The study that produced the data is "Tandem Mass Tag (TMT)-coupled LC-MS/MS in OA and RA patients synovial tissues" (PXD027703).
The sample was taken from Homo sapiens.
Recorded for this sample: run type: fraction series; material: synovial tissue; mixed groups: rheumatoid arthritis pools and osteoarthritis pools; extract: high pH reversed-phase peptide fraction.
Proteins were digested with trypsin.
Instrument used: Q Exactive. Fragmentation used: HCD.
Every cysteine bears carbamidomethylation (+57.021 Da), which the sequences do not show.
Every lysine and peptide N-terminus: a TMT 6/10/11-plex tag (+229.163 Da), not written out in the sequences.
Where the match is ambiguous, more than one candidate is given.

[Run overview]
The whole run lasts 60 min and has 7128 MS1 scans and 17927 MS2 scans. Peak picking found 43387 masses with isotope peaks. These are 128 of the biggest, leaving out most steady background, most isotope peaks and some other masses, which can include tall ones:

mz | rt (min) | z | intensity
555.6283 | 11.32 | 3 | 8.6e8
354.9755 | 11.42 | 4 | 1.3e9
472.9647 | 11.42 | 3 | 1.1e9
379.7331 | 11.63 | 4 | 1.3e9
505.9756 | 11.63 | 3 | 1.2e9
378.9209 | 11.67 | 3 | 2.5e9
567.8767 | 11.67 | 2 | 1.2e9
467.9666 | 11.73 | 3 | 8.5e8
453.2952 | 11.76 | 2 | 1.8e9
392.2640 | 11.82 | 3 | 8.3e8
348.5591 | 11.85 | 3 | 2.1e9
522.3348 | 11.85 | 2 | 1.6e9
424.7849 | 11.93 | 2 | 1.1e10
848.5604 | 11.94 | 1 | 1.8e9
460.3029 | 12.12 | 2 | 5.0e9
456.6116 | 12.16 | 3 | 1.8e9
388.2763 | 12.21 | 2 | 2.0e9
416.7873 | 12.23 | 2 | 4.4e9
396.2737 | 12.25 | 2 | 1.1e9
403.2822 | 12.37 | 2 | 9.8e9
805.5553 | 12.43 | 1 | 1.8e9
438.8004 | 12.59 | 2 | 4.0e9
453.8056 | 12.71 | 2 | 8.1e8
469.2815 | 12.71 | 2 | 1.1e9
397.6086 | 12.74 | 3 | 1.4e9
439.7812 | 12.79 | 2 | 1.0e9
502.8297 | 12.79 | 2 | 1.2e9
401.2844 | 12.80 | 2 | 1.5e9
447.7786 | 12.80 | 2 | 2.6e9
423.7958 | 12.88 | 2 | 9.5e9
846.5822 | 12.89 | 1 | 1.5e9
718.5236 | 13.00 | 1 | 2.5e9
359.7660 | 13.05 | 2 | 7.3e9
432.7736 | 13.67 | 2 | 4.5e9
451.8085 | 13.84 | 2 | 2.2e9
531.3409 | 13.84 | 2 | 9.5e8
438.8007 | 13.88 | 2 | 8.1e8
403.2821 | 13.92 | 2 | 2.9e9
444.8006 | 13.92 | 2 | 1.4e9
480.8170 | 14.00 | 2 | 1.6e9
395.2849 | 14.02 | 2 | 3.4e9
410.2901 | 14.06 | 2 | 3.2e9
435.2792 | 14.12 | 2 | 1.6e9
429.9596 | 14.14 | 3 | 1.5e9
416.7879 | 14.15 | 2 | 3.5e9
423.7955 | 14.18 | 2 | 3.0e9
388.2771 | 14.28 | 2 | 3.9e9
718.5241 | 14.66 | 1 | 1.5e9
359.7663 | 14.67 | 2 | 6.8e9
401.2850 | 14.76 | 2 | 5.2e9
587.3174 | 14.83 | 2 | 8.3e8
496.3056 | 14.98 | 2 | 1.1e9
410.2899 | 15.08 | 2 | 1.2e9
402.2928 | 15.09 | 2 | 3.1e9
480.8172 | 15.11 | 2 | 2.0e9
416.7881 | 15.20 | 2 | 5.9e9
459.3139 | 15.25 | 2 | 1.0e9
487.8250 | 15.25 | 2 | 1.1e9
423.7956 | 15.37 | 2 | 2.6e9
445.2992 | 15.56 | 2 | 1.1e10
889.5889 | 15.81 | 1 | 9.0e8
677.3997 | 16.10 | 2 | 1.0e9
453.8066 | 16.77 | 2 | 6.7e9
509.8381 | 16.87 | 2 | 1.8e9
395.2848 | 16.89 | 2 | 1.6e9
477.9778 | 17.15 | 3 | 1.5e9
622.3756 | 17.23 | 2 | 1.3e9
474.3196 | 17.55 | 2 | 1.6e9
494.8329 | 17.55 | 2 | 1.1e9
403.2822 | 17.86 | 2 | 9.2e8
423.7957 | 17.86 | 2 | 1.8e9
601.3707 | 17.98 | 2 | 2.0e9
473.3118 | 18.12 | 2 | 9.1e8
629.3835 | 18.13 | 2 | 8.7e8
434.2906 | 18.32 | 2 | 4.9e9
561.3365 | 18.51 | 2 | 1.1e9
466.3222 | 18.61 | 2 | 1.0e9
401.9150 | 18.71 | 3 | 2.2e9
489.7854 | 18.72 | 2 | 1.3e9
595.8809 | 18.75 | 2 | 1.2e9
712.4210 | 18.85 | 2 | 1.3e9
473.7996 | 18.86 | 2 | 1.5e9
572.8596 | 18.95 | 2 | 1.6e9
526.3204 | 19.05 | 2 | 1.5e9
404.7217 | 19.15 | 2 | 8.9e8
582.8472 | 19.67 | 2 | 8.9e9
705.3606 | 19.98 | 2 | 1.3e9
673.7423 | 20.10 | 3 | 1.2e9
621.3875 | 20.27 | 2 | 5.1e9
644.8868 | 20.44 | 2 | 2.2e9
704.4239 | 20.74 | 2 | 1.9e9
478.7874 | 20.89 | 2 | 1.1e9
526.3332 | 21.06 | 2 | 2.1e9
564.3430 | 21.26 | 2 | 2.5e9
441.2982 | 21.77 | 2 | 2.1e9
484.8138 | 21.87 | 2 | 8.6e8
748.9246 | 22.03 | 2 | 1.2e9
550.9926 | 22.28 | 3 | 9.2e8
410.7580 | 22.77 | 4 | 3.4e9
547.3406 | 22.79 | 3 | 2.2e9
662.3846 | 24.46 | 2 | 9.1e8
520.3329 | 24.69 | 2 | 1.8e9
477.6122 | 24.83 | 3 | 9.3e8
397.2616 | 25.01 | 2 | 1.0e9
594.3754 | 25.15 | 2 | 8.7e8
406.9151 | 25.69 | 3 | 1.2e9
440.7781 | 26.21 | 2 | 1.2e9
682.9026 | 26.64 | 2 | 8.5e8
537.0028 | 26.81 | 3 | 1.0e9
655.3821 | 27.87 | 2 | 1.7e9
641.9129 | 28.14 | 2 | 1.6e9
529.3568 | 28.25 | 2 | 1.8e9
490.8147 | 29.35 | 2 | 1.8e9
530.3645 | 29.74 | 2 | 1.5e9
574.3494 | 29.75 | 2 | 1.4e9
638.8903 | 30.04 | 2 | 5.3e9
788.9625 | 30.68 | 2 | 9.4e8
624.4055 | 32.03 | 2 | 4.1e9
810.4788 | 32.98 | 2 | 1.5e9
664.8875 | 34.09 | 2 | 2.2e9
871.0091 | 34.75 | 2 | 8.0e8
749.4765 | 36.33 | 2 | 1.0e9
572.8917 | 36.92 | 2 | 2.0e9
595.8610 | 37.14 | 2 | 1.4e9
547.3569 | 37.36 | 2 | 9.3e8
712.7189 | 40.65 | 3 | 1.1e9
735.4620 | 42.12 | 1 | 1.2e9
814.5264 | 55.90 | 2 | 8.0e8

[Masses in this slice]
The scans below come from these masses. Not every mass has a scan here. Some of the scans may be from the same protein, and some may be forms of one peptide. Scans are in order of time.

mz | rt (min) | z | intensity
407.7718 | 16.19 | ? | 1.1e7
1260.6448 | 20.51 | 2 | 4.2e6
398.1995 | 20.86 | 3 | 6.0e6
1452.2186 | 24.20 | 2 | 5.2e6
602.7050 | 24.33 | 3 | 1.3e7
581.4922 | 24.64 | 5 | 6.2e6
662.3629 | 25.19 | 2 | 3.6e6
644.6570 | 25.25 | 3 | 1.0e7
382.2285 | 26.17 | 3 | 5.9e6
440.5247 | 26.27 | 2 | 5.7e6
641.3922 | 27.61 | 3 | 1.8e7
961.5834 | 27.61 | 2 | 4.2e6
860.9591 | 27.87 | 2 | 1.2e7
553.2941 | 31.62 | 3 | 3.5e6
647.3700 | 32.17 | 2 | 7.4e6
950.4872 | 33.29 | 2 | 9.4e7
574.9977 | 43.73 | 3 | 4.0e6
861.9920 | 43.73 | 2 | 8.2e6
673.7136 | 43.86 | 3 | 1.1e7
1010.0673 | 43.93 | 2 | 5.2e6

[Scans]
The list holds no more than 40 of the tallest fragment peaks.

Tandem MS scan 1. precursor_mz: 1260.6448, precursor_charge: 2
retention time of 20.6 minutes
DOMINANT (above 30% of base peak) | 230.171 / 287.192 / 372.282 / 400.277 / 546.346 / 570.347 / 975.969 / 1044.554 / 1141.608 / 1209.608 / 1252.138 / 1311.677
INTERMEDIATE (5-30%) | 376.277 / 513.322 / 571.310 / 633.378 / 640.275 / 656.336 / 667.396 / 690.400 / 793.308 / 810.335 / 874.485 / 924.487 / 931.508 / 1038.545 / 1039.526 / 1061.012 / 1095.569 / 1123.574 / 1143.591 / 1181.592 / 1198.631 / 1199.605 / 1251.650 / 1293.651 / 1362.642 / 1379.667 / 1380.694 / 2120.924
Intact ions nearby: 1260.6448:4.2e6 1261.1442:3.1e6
Identified fragments:
m/z 230.171: whole tag
m/z 287.192: b1
m/z 372.282: a2
m/z 376.277: y1
m/z 400.277: b2
m/z 513.322: b3
m/z 546.346: y3
m/z 570.347: b4
m/z 633.378: y4
m/z 656.336: y12^2
m/z 667.396: b5
m/z 690.400: y5
m/z 874.485: y7
m/z 931.508: y8
m/z 975.969: y19^2
m/z 1038.545: b9
m/z 1044.554: y9
m/z 1061.012: y21^2
m/z 1095.569: b10
m/z 1141.608: y10
m/z 1181.592: y11-17
m/z 1198.631: y11
m/z 1209.608: b11
m/z 1252.138: p-17^2
m/z 1311.677: y12
m/z 1362.642: b13-17
m/z 1379.667: b13
Call: GLP[Oxidation]GPP[Oxidation]GSNGNP[Oxidation]GPP[Oxidation]GPSGSP[Oxidation]GK
Reliability: moderate, 75%
Other possibilities: n/a
Source protein: Collagen alpha-1(III) chain (COL3A1, P02461), if the peptide is right

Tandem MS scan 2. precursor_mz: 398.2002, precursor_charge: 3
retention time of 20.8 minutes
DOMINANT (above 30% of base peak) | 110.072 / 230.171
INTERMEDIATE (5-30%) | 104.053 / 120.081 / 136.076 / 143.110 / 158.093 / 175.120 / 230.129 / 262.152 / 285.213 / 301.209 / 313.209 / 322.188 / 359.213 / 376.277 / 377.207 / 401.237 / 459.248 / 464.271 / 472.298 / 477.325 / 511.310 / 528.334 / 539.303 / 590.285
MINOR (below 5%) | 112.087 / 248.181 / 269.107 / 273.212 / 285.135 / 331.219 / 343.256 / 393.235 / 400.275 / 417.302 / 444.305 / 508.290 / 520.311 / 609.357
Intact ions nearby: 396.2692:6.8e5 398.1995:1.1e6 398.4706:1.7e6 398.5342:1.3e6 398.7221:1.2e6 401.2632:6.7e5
Identified fragments:
m/z 104.053: imm(M)
m/z 110.072: imm(H)
m/z 112.087: imm(R-17)
m/z 120.081: imm(F)
m/z 158.093: y1-17
m/z 175.120: y1
m/z 230.129: y3^2
m/z 230.171: whole tag
m/z 269.107: internal-MH
m/z 285.135: internal-HF
m/z 322.188: y2
m/z 377.207: b1
m/z 459.248: y3
m/z 539.303: b3-64
m/z 590.285: y4
Call: M[Oxidation]PEMHFR
Reliability: very strong, 99%
Other possibilities: n/a
Source protein: Neuroblast differentiation-associated protein AHNAK (AHNAK, Q09666)

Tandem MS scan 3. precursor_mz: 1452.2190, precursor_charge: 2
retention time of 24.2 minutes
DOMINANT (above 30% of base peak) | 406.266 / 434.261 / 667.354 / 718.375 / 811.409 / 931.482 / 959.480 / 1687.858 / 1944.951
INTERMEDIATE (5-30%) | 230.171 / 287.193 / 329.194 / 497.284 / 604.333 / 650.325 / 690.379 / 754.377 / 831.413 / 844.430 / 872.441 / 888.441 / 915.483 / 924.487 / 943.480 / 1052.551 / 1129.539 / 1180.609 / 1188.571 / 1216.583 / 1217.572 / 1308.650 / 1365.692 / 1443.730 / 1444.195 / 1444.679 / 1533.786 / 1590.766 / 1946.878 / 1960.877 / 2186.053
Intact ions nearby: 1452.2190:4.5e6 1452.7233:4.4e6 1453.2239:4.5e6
Identified fragments:
m/z 230.171: whole tag
m/z 287.193: b1
m/z 329.194: y3
m/z 406.266: a2
m/z 434.261: b2
m/z 497.284: y5
m/z 604.333: b4
m/z 650.325: y7-17
m/z 667.354: y7
m/z 690.379: a5
m/z 718.375: b5
m/z 811.409: y9
m/z 831.413: b6
m/z 844.430: y19^2
m/z 888.441: b7
m/z 924.487: y10
m/z 931.482: a8
m/z 959.480: b8
m/z 1052.551: y12
m/z 1129.539: b10
m/z 1180.609: y13
m/z 1216.583: b11
m/z 1365.692: y15
m/z 1533.786: y17
m/z 1687.858: y19
m/z 1944.951: y22
m/z 2186.053: y25
Call: GFP[Oxidation]GNP[Oxidation]GAP[Oxidation]GSPGPAGQQGAIGSP[Oxidation]GPAGPR
Reliability: moderate, 70%
Other possibilities: n/a
Source protein: Collagen alpha-1(III) chain (COL3A1, P02461), if the peptide is right

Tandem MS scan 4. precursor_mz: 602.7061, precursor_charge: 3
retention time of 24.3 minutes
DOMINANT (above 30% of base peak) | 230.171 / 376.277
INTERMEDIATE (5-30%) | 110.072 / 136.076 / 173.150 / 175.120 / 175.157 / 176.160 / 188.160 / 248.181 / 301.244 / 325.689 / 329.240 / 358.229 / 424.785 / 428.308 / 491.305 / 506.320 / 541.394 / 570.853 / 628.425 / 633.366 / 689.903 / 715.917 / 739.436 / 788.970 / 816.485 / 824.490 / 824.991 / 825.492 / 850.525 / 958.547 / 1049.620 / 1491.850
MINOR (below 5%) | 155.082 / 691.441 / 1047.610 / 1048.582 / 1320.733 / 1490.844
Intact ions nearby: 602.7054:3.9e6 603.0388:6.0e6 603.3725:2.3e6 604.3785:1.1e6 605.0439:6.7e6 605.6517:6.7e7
Identified fragments:
m/z 230.171: whole tag
m/z 301.244: a1
m/z 329.240: b1
m/z 376.277: y1
m/z 424.785: y3^2
m/z 428.308: b2
m/z 491.305: y2
m/z 541.394: b3
m/z 628.425: b4
m/z 633.366: y7^2
m/z 689.903: y8^2
m/z 715.917: b9^2
m/z 739.436: y9^2
m/z 958.547: b7
Call: VVLSSQDKDK
Reliability: very strong, 99%
Other possibilities: n/a
Source protein: BOS complex subunit NOMO1 (NOMO1, Q15155) (or a close relative)

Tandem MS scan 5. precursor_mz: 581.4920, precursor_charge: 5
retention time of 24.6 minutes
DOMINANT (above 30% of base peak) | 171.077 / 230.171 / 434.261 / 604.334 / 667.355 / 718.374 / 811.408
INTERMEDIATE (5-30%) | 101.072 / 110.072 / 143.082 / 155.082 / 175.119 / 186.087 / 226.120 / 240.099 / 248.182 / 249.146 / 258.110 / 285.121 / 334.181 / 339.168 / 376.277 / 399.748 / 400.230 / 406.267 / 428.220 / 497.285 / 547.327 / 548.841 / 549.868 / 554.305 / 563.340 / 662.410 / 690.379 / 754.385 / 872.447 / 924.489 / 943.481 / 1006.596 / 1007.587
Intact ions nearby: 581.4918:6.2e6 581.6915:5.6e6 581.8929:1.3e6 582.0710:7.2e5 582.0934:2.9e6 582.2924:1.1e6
Identified fragments:
m/z 101.072: imm(Q)
m/z 143.082: internal-P[Oxidation]G-28
m/z 155.082: internal-PG
m/z 171.077: internal-P[Oxidation]G
m/z 175.119: y1
m/z 186.087: internal-GQ
m/z 226.120: internal-PGA
m/z 230.171: whole tag
m/z 240.099: internal-P[Oxidation]GS-18
m/z 249.146: y5^2
m/z 258.110: internal-P[Oxidation]GS
m/z 285.121: internal-P[Oxidation]GN
m/z 334.181: y7^2
m/z 339.168: internal-PGAP[Oxidation]
m/z 400.230: y4
m/z 406.267: a2
m/z 434.261: b2
m/z 497.285: y5
m/z 554.305: y6
m/z 604.334: b4
m/z 667.355: y7
m/z 690.379: a5
m/z 718.374: b5
m/z 754.385: y8
m/z 811.408: y9
m/z 872.447: b7
m/z 924.489: y10
m/z 943.481: b8
Call: GFP[Oxidation]GNPGAP[Oxidation]GSP[Oxidation]GPAGQQGAIGSP[Oxidation]GPAGPR
Reliability: very weak, 35%
Other possibilities: n/a
Source protein: Collagen alpha-1(III) chain (COL3A1, P02461), if the peptide is right

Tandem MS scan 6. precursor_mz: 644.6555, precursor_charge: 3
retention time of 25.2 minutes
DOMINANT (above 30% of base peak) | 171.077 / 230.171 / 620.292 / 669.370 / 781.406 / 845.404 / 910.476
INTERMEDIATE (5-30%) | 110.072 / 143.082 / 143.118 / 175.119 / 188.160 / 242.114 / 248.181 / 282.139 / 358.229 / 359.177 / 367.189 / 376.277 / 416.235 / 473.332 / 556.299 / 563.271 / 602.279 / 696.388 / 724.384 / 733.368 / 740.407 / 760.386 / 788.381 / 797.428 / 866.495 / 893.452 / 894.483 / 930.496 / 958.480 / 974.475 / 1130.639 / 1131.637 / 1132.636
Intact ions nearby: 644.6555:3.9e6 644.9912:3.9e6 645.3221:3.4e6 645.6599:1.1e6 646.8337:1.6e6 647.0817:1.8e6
Identified fragments:
m/z 175.119: y1
m/z 230.171: whole tag
m/z 242.114: internal-P[Oxidation]GA
m/z 367.189: y7^2
m/z 416.235: b2
m/z 563.271: b3
m/z 602.279: b4-18
m/z 620.292: b4
m/z 669.370: y7-64
m/z 724.384: b6-64
m/z 733.368: y7
m/z 740.407: y8-64
m/z 760.386: a6
m/z 781.406: b7-64
m/z 788.381: b6
m/z 797.428: y9-64
m/z 845.404: b7
m/z 910.476: y10-64
m/z 930.496: a8
m/z 958.480: b8
m/z 974.475: y10
Call: GEM[Oxidation]GPAGIP[Oxidation]GAP[Oxidation]GLM[Oxidation]GAR
Reliability: weak, 40%
Other possibilities: n/a
Source protein: Collagen alpha-1(III) chain (COL3A1, P02461), if the peptide is right

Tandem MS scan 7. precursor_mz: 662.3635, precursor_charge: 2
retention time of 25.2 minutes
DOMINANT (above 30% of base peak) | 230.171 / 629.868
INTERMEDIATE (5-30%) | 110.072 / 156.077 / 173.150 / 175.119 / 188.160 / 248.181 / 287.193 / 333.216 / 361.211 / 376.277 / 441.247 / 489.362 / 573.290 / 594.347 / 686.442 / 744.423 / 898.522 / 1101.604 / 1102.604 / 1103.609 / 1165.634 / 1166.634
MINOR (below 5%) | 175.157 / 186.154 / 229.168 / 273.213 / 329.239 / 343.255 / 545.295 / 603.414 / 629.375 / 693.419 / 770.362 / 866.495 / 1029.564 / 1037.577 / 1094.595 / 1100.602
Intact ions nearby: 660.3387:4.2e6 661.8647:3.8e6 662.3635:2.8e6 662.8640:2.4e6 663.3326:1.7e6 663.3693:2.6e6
Identified fragments:
m/z 230.171: whole tag
m/z 333.216: a1
m/z 361.211: b1
m/z 376.277: y1
m/z 489.362: y2
m/z 545.295: a3
m/z 573.290: b3
m/z 629.868: p-64^2
m/z 686.442: y4-64
m/z 898.522: y6-64
Call: MPDM[Oxidation]NIK at M+1
Reliability: strong, 90%
Other possibilities: n/a
Source protein: Neuroblast differentiation-associated protein AHNAK (AHNAK, Q09666)

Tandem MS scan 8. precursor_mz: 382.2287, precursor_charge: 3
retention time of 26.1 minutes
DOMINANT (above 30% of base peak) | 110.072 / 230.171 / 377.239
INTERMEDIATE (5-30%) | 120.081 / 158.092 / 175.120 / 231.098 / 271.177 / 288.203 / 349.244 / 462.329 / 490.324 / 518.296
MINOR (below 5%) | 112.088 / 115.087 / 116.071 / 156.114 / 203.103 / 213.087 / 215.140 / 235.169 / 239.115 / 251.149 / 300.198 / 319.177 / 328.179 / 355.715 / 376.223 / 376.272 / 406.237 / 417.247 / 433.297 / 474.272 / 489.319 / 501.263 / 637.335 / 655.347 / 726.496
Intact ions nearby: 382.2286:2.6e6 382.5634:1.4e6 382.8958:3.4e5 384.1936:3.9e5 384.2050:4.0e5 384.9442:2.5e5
Identified fragments:
m/z 110.072: imm(H)
m/z 112.088: imm(R-17)
m/z 120.081: imm(F)
m/z 158.092: y1-17
m/z 175.120: y1
m/z 203.103: internal-TE-28
m/z 213.087: internal-TE-18
m/z 230.171: whole tag
m/z 231.098: internal-TE
m/z 239.115: internal-HT
m/z 251.149: internal-LH
m/z 271.177: y2-17
m/z 288.203: y2
m/z 319.177: y5-18^2
m/z 328.179: y5^2
m/z 349.244: a1
m/z 355.715: b4-18^2
m/z 376.223: p-18^3
m/z 377.239: b1
m/z 417.247: y3
m/z 462.329: a2
m/z 490.324: b2
m/z 501.263: y4-17
m/z 518.296: y4
m/z 655.347: y5
Call: FLHTEIR
Reliability: very strong, 99%
Other possibilities: n/a
Source protein: Presequence protease, mitochondrial (PITRM1, Q5JRX3)

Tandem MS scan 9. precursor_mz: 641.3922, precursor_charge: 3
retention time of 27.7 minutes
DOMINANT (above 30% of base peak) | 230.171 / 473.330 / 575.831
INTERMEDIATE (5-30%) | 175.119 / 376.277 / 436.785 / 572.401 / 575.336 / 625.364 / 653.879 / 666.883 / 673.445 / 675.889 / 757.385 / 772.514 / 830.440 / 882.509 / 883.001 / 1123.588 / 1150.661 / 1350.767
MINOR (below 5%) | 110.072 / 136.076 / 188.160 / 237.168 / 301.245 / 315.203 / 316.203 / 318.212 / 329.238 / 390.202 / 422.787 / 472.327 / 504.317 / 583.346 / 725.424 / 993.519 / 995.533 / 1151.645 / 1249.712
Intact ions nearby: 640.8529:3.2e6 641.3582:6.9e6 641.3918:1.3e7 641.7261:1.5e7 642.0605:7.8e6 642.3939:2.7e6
Identified fragments:
m/z 136.076: imm(Y)
m/z 230.171: whole tag
m/z 237.168: y2^2
m/z 301.245: a1
m/z 329.238: b1
m/z 376.277: y1
m/z 436.785: b4^2
m/z 473.330: y2
m/z 572.401: y3
m/z 575.831: b6^2
m/z 625.364: b7^2
m/z 666.883: b8-18^2
m/z 673.445: y4
m/z 675.889: b8^2
m/z 725.424: b9^2
m/z 772.514: y5
m/z 1150.661: b6
m/z 1249.712: b7
m/z 1350.767: b8
Call: VKGEYDVTVPK
Reliability: very strong, 99%
Other possibilities: n/a
Source protein: Neuroblast differentiation-associated protein AHNAK (AHNAK, Q09666)

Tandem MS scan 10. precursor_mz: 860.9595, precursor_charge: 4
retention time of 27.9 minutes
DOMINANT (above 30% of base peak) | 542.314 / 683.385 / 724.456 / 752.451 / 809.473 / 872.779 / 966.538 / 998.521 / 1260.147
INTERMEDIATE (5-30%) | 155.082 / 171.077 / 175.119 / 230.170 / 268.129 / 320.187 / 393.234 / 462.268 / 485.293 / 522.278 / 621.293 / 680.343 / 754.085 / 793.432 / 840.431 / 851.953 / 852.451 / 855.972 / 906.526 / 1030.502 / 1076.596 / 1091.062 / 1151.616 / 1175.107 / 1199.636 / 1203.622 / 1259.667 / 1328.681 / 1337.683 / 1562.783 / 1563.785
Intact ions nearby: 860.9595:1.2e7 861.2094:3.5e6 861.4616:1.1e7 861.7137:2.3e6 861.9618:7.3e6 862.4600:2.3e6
Identified fragments: none
Call: not identified

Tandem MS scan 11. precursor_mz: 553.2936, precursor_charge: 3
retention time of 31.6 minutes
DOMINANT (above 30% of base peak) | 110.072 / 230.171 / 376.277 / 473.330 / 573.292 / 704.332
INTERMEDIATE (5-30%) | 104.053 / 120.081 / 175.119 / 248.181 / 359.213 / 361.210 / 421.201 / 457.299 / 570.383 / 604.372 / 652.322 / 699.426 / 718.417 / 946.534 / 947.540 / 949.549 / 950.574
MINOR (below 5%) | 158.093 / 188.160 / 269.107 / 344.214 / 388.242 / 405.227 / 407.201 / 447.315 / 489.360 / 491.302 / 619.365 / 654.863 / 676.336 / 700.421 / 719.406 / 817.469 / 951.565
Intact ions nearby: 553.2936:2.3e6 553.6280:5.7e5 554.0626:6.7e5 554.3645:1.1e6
Identified fragments:
m/z 104.053: imm(M)
m/z 110.072: imm(H)
m/z 230.171: whole tag
m/z 269.107: internal-MH
m/z 361.210: b1
m/z 376.277: y1
m/z 421.201: b5^2
m/z 473.330: y2
m/z 573.292: b3
m/z 604.372: y3
m/z 676.336: a4
m/z 704.332: b4
m/z 718.417: y4
Call: MPDMHVNMPK
Reliability: very strong, 99%
Other possibilities: n/a
Source protein: Neuroblast differentiation-associated protein AHNAK (AHNAK, Q09666)

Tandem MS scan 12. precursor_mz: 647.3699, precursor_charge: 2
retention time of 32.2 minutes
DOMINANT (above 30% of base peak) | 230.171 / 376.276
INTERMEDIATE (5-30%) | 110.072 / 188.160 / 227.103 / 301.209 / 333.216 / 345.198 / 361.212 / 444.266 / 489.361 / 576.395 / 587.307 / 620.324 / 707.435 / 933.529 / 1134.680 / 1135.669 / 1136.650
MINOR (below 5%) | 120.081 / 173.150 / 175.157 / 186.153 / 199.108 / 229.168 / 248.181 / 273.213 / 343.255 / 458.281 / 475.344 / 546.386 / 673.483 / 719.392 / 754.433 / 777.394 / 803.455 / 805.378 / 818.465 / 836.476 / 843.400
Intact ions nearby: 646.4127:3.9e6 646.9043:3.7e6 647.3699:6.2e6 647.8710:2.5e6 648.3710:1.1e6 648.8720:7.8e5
Identified fragments:
m/z 230.171: whole tag
m/z 333.216: a1
m/z 361.212: b1
m/z 376.276: y1
m/z 489.361: y2
m/z 576.395: y3
m/z 587.307: b3
m/z 707.435: y4
m/z 805.378: b5
m/z 818.465: y5-18
m/z 836.476: y5
m/z 933.529: y6
Call: MPEMSIK
Reliability: very strong, 99%
Other possibilities: n/a
Source protein: Neuroblast differentiation-associated protein AHNAK (AHNAK, Q09666)

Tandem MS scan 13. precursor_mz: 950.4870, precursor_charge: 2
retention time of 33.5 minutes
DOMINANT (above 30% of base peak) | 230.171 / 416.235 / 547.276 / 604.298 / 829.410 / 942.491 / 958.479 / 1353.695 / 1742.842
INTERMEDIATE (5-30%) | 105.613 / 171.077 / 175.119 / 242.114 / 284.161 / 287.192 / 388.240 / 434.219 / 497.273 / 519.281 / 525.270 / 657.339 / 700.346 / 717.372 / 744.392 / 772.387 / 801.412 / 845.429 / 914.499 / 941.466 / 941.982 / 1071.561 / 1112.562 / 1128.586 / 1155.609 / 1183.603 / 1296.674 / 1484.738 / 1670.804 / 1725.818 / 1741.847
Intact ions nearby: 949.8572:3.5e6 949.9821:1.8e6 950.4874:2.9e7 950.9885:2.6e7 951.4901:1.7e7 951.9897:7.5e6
Identified fragments:
m/z 171.077: internal-P[Oxidation]G
m/z 175.119: y1
m/z 230.171: whole tag
m/z 242.114: internal-P[Oxidation]GA
m/z 284.161: internal-GIP[Oxidation]
m/z 287.192: b1
m/z 388.240: a2
m/z 416.235: b2
m/z 519.281: a3
m/z 547.276: b3
m/z 604.298: b4
m/z 700.346: y7-17
m/z 717.372: y7
m/z 744.392: a6
m/z 772.387: b6
m/z 801.412: a7
m/z 829.410: b7
m/z 845.429: y9
m/z 914.499: a8
m/z 941.982: p-17^2
m/z 942.491: b8
m/z 958.479: y10
m/z 1071.561: y11
m/z 1112.562: b10
m/z 1128.586: y12
m/z 1155.609: a11
m/z 1183.603: b11
m/z 1296.674: y14
m/z 1353.695: y15
m/z 1484.738: y16
Call: GEMGPAGIP[Oxidation]GAPGLM[Oxidation]GAR
Reliability: moderate, 80%
Other possibilities: GEMGPAGIP[Oxidation]GAP[Oxidation]GLMGAR (very weak, 15%)
The peaks do not settle the modification site.
Source protein: Collagen alpha-1(III) chain (COL3A1, P02461)

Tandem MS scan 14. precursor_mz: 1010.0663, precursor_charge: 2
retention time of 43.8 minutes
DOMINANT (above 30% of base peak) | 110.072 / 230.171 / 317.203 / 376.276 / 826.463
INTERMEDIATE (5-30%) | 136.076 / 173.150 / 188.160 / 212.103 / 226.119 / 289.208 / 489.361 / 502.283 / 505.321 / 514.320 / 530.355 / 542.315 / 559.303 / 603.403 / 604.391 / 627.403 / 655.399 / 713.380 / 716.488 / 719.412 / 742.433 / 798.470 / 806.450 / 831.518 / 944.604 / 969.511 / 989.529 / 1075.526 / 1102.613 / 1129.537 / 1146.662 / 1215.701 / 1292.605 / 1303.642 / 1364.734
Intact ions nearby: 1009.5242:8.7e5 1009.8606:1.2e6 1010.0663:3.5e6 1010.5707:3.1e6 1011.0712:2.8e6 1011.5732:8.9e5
Identified fragments:
m/z 226.119: internal-PQ
m/z 230.171: whole tag
m/z 289.208: a1
m/z 317.203: b1
m/z 376.276: y1
m/z 489.361: y2
m/z 514.320: a3
m/z 542.315: b3
m/z 603.403: y3
m/z 627.403: a4
m/z 655.399: b4
m/z 716.488: y4
m/z 742.433: b5
m/z 831.518: y5
m/z 944.604: y6
m/z 1075.526: b8
m/z 1146.662: y8
m/z 1303.642: b10
m/z 1364.734: y10
Call: SPQISMSDIDLNLK
Reliability: very strong, 99%
Other possibilities: n/a
Source protein: Neuroblast differentiation-associated protein AHNAK (AHNAK, Q09666)

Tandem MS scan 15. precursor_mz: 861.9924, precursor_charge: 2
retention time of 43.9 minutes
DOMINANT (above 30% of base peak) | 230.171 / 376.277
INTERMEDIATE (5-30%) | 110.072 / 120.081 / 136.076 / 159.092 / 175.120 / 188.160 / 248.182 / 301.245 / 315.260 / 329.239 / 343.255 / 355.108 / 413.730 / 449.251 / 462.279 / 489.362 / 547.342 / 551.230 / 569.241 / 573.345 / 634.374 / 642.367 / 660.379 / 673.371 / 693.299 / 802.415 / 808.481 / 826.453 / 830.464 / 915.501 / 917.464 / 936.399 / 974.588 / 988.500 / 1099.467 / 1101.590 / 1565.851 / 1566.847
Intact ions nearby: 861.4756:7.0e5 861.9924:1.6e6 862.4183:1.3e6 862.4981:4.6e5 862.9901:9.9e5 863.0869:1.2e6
Identified fragments:
m/z 230.171: whole tag
m/z 315.260: a1
m/z 343.255: b1
m/z 376.277: y1
m/z 489.362: y2
m/z 673.371: b4
m/z 802.415: b5
m/z 808.481: y5
m/z 915.501: b6
Call: INTDEIMTSLK
Reliability: very strong, 99%
Other possibilities: n/a
Source protein: Collagen alpha-1(III) chain (COL3A1, P02461)

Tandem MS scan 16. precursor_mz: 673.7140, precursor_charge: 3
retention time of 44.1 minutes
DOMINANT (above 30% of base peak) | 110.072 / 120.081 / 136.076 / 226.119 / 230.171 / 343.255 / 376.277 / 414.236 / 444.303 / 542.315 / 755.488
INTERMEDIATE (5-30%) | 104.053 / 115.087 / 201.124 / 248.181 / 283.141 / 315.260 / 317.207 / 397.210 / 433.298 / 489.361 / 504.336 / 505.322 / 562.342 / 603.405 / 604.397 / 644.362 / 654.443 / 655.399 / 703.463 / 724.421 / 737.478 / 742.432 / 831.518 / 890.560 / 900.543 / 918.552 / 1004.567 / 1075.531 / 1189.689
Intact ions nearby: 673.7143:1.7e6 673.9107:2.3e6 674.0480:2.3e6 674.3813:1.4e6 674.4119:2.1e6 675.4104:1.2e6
The same neutral mass as scan 14, in a different charge state and at about the same time. The peaks in common include scan 14's b3, b4, b5, b8, y1, y2, y3 and y5.
Identified fragments:
m/z 104.053: imm(M)
m/z 230.171: whole tag
m/z 376.277: y1
m/z 489.361: y2
m/z 542.315: b3
m/z 603.405: y3
m/z 655.399: b4
m/z 724.421: b5-18
m/z 742.432: b5
m/z 831.518: y5
m/z 1075.531: b8
Call: SPQISMSDIDLNLK
Reliability: very strong, 99%
Other possibilities: n/a
Source protein: Neuroblast differentiation-associated protein AHNAK (AHNAK, Q09666)

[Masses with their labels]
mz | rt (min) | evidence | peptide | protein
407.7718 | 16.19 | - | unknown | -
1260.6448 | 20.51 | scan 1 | GLP[Oxidation]GPP[Oxidation]GSNGNP[Oxidation]GPP[Oxidation]GPSGSP[Oxidation]GK (uncertain) | COL3A1, if the peptide is right
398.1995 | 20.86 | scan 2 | M[Oxidation]PEMHFR | AHNAK
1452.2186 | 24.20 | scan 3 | GFP[Oxidation]GNP[Oxidation]GAP[Oxidation]GSPGPAGQQGAIGSP[Oxidation]GPAGPR (uncertain) | COL3A1, if the peptide is right
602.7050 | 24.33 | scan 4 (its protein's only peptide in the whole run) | VVLSSQDKDK | NOMO1 (or a close relative) (rests on one peptide)
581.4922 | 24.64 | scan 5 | GFP[Oxidation]GNPGAP[Oxidation]GSP[Oxidation]GPAGQQGAIGSP[Oxidation]GPAGPR (only a guess) | COL3A1, if the peptide is right
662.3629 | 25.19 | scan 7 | MPDM[Oxidation]NIK at M+1 | AHNAK
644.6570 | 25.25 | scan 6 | GEM[Oxidation]GPAGIP[Oxidation]GAP[Oxidation]GLM[Oxidation]GAR (only a guess) | COL3A1, if the peptide is right
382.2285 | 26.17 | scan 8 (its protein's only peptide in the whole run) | FLHTEIR | PITRM1 (rests on one peptide)
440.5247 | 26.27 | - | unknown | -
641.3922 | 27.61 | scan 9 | VKGEYDVTVPK | AHNAK
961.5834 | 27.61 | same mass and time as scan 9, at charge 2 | VKGEYDVTVPK | AHNAK
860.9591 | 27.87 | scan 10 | unknown | -
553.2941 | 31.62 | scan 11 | MPDMHVNMPK | AHNAK
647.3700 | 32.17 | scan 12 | MPEMSIK | AHNAK
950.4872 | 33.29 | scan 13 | GEMGPAGIP[Oxidation]GAPGLM[Oxidation]GAR (site uncertain) | COL3A1
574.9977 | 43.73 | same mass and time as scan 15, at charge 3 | INTDEIMTSLK | COL3A1
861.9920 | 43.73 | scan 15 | INTDEIMTSLK | COL3A1
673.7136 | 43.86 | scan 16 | SPQISMSDIDLNLK | AHNAK
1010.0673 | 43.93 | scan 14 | SPQISMSDIDLNLK | AHNAK

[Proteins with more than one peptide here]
- Scans 2, 7, 9, 11, 12, 14 and 16: 6 peptides of Neuroblast differentiation-associated protein AHNAK (AHNAK, Q09666). These scans cover residues 711-721, 1057-1063, 1441-1447, 3283-3292, 3533-3539 and 4516-4529 of its 5890 residues.
- Scans 13 and 15: 2 peptides of Collagen alpha-1(III) chain (COL3A1, P02461). These scans cover residues 396-413 and 1229-1239 of its 1466 residues. Scans 1, 3, 5 and 6 may belong here too.